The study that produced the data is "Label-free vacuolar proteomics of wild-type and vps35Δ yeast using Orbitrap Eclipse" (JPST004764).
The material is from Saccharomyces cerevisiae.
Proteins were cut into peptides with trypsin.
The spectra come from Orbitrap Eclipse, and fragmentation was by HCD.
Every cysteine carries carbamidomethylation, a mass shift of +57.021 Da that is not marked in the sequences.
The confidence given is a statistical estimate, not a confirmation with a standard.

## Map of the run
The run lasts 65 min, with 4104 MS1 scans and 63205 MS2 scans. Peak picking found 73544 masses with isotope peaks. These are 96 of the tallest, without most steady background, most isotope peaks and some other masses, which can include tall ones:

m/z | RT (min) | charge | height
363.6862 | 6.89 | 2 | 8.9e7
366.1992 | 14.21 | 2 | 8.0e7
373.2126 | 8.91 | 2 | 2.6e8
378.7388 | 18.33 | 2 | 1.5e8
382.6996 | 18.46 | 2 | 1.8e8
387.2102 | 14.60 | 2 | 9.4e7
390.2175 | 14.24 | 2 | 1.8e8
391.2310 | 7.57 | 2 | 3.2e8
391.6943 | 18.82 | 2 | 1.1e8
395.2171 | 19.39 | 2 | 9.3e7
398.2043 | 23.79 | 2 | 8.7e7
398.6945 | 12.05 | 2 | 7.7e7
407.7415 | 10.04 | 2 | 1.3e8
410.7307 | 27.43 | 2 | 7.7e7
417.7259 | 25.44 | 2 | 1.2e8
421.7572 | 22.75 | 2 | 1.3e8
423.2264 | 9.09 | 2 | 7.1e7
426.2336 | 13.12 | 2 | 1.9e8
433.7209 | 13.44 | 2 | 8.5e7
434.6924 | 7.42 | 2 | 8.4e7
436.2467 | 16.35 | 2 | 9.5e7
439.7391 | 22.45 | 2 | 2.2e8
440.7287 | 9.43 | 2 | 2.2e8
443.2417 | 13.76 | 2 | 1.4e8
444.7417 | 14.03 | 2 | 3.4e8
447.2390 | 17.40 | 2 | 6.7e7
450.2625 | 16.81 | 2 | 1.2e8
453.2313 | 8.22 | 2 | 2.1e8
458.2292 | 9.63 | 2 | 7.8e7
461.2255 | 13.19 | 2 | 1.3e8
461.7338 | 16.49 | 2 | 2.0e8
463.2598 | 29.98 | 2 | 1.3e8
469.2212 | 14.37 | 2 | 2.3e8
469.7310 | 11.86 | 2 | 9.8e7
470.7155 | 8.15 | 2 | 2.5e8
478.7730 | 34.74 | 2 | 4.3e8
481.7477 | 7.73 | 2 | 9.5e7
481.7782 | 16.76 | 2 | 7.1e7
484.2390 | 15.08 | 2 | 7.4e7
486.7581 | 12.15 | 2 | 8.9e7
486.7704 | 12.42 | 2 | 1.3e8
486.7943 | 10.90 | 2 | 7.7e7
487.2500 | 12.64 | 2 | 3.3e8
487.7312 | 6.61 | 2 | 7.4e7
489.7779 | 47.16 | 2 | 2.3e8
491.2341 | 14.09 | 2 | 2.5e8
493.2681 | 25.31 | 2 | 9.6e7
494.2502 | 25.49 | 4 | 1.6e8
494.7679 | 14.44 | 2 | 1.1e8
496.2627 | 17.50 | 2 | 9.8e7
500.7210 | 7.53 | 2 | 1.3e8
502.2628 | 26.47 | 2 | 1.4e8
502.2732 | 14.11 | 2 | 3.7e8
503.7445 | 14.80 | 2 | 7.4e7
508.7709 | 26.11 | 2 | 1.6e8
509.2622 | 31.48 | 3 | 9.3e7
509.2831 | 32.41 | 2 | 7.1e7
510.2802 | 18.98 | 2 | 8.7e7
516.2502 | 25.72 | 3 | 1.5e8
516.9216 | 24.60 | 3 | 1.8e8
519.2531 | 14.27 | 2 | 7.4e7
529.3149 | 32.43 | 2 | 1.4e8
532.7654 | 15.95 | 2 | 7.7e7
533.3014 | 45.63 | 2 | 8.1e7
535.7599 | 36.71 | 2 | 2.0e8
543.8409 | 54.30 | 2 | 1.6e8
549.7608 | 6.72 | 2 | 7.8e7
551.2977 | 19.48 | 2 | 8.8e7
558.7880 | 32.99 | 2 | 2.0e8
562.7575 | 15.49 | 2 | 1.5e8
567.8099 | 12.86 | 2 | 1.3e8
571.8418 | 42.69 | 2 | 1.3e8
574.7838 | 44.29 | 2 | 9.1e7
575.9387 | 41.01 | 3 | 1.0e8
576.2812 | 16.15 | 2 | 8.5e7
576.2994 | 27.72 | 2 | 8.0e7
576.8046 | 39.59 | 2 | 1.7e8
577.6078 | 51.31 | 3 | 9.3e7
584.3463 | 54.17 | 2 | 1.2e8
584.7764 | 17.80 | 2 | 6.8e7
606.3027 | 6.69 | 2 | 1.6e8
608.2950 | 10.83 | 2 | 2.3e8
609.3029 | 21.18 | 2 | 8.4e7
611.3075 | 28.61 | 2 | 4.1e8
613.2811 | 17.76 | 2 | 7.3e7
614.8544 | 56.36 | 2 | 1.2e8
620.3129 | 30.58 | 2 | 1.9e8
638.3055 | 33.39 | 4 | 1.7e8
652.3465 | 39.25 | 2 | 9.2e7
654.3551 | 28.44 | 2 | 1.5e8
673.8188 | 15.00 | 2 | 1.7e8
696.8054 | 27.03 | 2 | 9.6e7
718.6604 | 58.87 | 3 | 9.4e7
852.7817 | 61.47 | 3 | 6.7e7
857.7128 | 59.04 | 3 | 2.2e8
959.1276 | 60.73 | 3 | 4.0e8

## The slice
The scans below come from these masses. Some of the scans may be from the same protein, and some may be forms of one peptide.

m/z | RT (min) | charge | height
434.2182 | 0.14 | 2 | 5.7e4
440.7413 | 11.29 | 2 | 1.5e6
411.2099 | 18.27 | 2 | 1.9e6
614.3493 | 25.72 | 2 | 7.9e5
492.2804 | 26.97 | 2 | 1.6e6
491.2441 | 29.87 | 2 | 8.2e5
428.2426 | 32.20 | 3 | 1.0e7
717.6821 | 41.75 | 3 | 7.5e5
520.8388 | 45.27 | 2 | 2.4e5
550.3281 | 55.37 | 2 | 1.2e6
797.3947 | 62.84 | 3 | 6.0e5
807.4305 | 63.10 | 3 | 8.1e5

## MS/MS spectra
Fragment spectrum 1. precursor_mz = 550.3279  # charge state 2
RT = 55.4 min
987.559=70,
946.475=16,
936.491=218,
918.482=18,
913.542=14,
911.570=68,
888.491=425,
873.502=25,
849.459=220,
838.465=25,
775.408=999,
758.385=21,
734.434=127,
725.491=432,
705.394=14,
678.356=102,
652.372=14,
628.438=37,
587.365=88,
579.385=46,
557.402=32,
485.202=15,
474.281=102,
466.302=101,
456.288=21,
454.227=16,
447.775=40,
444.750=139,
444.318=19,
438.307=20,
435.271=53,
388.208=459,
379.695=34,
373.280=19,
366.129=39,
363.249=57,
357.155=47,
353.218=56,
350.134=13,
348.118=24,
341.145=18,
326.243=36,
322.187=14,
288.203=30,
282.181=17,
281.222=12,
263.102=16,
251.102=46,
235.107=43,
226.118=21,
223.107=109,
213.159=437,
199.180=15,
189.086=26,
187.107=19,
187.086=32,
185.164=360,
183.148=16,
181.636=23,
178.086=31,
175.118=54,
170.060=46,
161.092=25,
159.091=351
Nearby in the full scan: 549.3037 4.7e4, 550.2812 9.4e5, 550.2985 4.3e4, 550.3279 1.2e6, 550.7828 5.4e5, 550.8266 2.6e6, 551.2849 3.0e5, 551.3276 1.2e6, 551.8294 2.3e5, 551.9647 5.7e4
Ion assignments: y7 = 725.491; imm W = 159.091; y8 = 911.570; y7(2+) = 363.249; b3-H2O = 357.155; y8-NH3(2+) = 447.775; y6 = 628.438; y5 = 557.402; b2 = 189.086; a2 = 161.092; y8(2+) = 456.288; y4 = 444.318; y3 = 373.280
First choice: STWPALALIK - 99%
Source protein: Triacylglycerol lipase 3 (TGL3, P40308)
Probably co-isolated: YSDFLWLR [z=2] - y1 = 175.118; b2 = 251.102; y2 = 288.203; b3 = 366.129; y3 = 474.281; y4 = 587.365; y5 = 734.434; y6 = 849.459; y7 = 936.491

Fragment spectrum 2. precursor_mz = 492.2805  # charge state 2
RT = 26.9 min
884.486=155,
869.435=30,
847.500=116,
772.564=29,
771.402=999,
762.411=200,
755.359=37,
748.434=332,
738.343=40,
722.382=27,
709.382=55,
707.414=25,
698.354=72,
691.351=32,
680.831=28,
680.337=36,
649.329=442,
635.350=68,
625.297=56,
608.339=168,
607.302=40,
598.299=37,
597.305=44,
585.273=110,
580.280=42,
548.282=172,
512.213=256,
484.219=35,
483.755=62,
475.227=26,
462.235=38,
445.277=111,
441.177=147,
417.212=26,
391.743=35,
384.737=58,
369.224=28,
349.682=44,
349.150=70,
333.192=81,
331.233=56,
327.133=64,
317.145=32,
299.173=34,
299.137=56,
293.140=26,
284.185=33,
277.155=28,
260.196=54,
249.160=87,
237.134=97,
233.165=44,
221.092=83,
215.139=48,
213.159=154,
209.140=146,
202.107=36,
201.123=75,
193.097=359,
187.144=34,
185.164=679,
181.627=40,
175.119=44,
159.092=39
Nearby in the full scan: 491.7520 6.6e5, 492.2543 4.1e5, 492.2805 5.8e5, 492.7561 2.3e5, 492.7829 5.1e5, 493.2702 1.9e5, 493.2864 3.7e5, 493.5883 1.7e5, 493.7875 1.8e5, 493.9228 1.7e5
Ion assignments: y6 = 771.402; a2 = 185.164; int(YYNA) = 512.213; y5 = 608.339; y7 = 884.486; b2 = 213.159; int(YYN) = 441.177; y4 = 445.277; int(YNA) = 349.150; y3 = 331.233; y2 = 260.196; int(YNAI) = 462.235; int(NAI) = 299.173
First choice: VIYYNAIK - 99%
Source protein: Triacylglycerol lipase 3 (TGL3, P40308)

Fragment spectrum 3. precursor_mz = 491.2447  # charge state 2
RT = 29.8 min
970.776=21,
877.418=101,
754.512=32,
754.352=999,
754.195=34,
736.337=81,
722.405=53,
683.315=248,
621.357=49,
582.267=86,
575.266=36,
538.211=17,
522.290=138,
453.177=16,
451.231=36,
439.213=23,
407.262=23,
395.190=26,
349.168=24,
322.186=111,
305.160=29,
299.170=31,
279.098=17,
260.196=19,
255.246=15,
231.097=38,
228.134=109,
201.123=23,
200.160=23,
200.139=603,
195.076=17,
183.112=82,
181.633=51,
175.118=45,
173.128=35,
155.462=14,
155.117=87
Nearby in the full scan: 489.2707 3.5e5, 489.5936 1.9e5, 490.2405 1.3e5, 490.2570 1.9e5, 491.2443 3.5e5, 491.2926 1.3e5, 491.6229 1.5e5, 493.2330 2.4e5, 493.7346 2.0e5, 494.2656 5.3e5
Ion assignments: y6 = 754.352; a2 = 200.139; y5 = 683.315; y2 = 322.186; b2 = 228.134; y4 = 582.267; y6-H2O = 736.337; y1 = 175.118; y3 = 451.231; b3 = 299.170; y2-NH3 = 305.160
First choice: NIATMEFR - 99%
Source protein: Triacylglycerol lipase 3 (TGL3, P40308)

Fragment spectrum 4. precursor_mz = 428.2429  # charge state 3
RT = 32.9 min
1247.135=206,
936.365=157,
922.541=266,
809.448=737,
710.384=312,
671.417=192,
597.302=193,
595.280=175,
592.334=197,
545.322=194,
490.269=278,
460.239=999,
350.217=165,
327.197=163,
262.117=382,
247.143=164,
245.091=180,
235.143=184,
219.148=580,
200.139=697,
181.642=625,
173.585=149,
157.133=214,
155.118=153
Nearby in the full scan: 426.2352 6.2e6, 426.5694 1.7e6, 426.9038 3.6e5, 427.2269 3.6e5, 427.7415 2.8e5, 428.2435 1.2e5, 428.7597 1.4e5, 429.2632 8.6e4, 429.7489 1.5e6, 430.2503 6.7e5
Ion assignments: y4 = 460.239; y7 = 809.448; a2 = 219.148; int(FN) = 262.117; y6 = 710.384; y8 = 922.541; y10(2+) = 592.334; y5 = 597.302; int(VIH) = 350.217; b2 = 247.143; y3-NH3(2+) = 173.585
First choice: VFNIVIHPTDK - 99%
Source protein: Triacylglycerol lipase 3 (TGL3, P40308)

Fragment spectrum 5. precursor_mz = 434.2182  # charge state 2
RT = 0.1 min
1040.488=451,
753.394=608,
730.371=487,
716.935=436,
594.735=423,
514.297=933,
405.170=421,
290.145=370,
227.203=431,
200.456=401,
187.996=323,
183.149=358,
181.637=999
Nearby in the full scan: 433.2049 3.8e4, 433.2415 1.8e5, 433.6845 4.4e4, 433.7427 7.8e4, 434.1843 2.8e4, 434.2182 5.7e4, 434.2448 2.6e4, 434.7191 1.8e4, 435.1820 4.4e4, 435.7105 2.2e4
Ion assignments: y4 = 514.297; y6 = 730.371
First choice: HTDPIER - 90%
Source protein: DNA polymerase epsilon catalytic subunit A (POL2, P21951)

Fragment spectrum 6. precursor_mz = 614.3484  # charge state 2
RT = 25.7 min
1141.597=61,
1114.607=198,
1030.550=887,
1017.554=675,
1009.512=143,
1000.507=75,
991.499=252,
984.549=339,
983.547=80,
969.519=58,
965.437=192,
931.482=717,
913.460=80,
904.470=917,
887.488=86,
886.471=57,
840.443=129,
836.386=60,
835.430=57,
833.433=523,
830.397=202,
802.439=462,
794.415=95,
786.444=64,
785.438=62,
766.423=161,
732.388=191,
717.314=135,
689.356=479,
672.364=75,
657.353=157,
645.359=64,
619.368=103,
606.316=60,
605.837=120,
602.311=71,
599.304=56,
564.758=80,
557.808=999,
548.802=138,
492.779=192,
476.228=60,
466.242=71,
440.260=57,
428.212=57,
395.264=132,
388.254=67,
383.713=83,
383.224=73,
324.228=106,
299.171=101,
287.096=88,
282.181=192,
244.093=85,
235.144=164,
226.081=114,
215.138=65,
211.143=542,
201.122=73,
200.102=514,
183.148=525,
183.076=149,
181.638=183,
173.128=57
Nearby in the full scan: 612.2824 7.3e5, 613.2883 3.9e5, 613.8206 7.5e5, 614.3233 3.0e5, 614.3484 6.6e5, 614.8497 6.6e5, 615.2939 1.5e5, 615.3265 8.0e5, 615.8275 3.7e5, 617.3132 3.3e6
Ion assignments: y10(2+) = 557.808; y8 = 904.470; y9 = 1017.554; b2 = 211.143; a2 = 183.148; y7 = 833.433; y10 = 1114.607; int(PLA) = 282.181; y6 = 732.388; y10-H2O(2+) = 548.802; b4 = 395.264; b8 = 840.443; precursor-NH3(2+) = 605.837; b3 = 324.228; y3 = 388.254; y5 = 645.359; int(PLATSE) = 599.304
First choice: IPLATSEQLQK - 99%
Source protein: ATP-dependent RNA helicase DBP10 (DBP10, Q12389)
Probably co-isolated: DNGLLDESPNR [z=2] - b3 = 287.096; y6 = 717.314; y7 = 830.397; y9 = 1000.507

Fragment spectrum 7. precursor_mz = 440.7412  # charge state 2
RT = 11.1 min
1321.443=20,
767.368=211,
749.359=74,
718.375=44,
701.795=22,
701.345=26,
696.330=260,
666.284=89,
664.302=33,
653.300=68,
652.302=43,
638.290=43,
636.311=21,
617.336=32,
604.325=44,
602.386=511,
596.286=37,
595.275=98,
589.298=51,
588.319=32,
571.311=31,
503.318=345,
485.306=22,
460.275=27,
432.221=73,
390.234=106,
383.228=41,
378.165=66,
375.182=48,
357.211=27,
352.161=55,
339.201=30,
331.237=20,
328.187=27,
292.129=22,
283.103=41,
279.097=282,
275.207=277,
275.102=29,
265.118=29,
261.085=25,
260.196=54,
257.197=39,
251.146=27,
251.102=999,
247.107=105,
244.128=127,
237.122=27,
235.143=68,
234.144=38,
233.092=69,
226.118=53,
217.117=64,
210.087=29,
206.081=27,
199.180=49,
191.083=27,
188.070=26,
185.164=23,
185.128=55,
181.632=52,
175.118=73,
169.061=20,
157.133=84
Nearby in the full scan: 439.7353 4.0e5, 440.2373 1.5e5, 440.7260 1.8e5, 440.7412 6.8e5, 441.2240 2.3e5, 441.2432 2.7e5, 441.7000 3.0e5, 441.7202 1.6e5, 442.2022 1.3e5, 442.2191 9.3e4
Ion assignments: none made
First choice: unidentified

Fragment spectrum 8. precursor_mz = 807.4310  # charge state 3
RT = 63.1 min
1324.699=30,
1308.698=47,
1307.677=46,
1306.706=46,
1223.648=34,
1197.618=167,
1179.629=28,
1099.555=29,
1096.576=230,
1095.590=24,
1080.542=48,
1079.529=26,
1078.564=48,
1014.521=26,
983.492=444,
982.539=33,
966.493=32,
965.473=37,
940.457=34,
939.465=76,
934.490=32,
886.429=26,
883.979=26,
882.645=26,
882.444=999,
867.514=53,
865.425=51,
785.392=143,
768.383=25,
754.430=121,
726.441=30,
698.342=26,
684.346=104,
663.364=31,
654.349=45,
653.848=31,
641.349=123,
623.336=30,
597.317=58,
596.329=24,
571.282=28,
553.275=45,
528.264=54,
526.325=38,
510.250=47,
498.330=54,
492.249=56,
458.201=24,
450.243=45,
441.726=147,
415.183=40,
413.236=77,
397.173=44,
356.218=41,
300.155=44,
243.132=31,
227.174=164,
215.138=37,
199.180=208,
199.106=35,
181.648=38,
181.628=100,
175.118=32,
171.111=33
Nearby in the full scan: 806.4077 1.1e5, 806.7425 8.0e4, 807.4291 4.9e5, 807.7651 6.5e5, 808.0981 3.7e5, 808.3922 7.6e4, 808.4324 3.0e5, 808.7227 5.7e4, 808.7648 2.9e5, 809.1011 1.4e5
Ion assignments: y7 = 882.444; y8 = 983.492; y9 = 1096.576; a2 = 199.180; y10 = 1197.618; b2 = 227.174; y7(2+) = 441.726; y6 = 785.392; b6 = 641.349; b7 = 754.430; y5 = 684.346; b4 = 413.236; y16-NH3(2+) = 939.465; y4 = 597.317; y8(2+) = 492.249; a5 = 498.330; b8 = 867.514; y7-NH3 = 865.425; b10-NH3 = 1078.564; b12-NH3 = 1307.677; b12-H2O = 1306.706; y3 = 450.243; int(LEG) = 300.155; b3 = 356.218; int(EGLD) = 415.183; b5 = 526.325; int(TL) = 215.138; y8-H2O = 965.473; int(TP) = 199.106; b11 = 1223.648; int(GL) = 171.111; y1 = 175.118; int(LE) = 243.132; a7 = 726.441; b6-H2O = 623.336; b12 = 1324.699; y13-H2O(2+) = 768.383; b10 = 1095.590
First choice: ILEGLDILNNQTLTPTSFFQR - 99%
Source protein: Triacylglycerol lipase 3 (TGL3, P40308)

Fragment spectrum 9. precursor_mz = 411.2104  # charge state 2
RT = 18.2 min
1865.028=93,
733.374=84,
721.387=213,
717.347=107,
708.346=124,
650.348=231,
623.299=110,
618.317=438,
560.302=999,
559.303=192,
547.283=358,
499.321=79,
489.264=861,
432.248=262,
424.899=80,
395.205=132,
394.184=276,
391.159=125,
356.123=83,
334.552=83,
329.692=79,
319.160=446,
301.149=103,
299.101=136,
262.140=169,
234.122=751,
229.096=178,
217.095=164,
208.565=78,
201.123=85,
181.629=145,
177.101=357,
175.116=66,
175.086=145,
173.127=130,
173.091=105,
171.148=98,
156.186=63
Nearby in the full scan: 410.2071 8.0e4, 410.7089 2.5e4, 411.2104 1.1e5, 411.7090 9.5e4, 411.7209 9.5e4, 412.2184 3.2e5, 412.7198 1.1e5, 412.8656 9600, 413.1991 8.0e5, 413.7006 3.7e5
Ion assignments: y6 = 560.302; y5 = 489.264; a2 = 234.122; y3 = 319.160; y4 = 432.248; y2 = 262.140; y3-H2O = 301.149
First choice: NFAGIGDK - 99%
Source protein: Triacylglycerol lipase 3 (TGL3, P40308)

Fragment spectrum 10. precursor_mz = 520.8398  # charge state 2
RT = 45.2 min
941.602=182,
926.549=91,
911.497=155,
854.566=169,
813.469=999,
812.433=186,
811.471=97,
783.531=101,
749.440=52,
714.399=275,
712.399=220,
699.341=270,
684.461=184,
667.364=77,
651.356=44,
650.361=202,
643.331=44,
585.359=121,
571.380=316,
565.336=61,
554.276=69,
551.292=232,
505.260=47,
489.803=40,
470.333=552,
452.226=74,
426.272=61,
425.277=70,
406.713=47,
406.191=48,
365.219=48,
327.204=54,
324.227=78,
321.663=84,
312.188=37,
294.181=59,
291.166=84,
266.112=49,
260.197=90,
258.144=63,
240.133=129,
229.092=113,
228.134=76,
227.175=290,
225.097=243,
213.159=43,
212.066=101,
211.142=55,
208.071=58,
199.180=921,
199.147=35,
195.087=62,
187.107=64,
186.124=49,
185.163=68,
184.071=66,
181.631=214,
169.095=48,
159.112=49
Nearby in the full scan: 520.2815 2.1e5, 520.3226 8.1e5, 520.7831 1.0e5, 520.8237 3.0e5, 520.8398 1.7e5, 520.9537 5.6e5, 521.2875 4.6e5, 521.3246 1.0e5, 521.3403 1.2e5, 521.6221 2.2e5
Ion assignments: y5 = 571.380; y6 = 684.461; y9 = 941.602; y8 = 854.566; b3-H2O = 240.133; y7 = 783.531; y2 = 260.197; b2 = 187.107; b3 = 258.144; a2 = 159.112; b2-H2O = 169.095
First choice: VSAVIPTLLK - 95%
Source protein: Triacylglycerol lipase 3 (TGL3, P40308)

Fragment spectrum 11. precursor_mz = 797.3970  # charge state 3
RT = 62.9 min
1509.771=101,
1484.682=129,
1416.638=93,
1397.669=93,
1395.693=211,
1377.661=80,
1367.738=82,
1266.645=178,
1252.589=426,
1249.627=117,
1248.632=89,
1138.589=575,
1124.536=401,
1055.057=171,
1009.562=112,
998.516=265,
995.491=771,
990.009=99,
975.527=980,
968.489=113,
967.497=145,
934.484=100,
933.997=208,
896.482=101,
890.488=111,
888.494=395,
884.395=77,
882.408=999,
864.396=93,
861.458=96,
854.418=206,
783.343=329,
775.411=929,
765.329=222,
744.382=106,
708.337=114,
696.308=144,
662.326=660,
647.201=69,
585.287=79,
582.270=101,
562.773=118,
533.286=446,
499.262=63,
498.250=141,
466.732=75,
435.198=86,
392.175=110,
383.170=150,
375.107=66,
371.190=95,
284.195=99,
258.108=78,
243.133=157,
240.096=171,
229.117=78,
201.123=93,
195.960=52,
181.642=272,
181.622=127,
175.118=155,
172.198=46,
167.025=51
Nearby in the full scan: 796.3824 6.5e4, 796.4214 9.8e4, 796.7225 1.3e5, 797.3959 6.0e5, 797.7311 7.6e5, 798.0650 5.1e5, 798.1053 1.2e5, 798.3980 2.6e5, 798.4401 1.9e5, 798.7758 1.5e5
Ion assignments: b7 = 882.408; y8 = 975.527; y6 = 775.411; b8 = 995.491; y5 = 662.326; y9 = 1138.589; y4 = 533.286; b10 = 1252.589; b9 = 1124.536; y7 = 888.494; b6 = 783.343; b6-H2O = 765.329; y11 = 1395.693; a7 = 854.418; y10 = 1266.645; int(EQ-H2O) = 240.096; int(IE) = 243.133; y1 = 175.118; b6-H2O(2+) = 383.170; a8 = 967.497; b5 = 696.308; b8(2+) = 498.250; b12-H2O = 1484.682; b9(2+) = 562.773; y10-NH3 = 1249.627; b11(2+) = 708.337; b6(2+) = 392.175; b4 = 582.270; int(IEQ) = 371.190; int(SI) = 201.123; b7-H2O = 864.396; y10-H2O = 1248.632; b3 = 435.198; int(EQ) = 258.108
First choice: RYDFNSVIEQYSILENMLR - 99%
Source protein: Triacylglycerol lipase 3 (TGL3, P40308)

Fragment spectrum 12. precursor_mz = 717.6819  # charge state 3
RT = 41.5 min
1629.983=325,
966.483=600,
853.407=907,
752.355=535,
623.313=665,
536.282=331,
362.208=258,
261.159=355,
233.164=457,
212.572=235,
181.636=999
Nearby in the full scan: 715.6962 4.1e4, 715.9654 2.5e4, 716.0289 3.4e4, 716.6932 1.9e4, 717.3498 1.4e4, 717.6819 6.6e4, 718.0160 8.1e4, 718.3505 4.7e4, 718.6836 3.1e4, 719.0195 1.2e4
Ion assignments: y7 = 853.407; y5 = 623.313; y8 = 966.483; y6 = 752.355; a2 = 233.164; b2 = 261.159; y4 = 536.282; b3 = 362.208
First choice: FLTPENANNPSITESPYTR - 90%
Source protein: Triacylglycerol lipase 3 (TGL3, P40308)

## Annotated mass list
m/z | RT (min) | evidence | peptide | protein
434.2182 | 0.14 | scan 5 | HTDPIER | POL2
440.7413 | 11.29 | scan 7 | unknown | -
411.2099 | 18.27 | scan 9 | NFAGIGDK | TGL3
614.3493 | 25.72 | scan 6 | IPLATSEQLQK | DBP10
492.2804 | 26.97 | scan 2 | VIYYNAIK | TGL3
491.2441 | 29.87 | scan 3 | NIATMEFR | TGL3
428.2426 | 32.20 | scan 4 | VFNIVIHPTDK | TGL3
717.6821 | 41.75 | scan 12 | FLTPENANNPSITESPYTR | TGL3
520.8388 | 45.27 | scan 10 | VSAVIPTLLK | TGL3
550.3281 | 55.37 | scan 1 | STWPALALIK | TGL3
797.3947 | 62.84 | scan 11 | RYDFNSVIEQYSILENMLR | TGL3
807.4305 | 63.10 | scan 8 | ILEGLDILNNQTLTPTSFFQR | TGL3

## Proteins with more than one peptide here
- Scans 1, 2, 3, 4, 8, 9, 10, 11 and 12: 9 peptides of Triacylglycerol lipase 3 (TGL3, P40308). These scans cover residues 10-19, 65-72, 107-125, 146-153, 174-194, 331-341, 399-417, 543-550 and 614-623 of its 642 residues.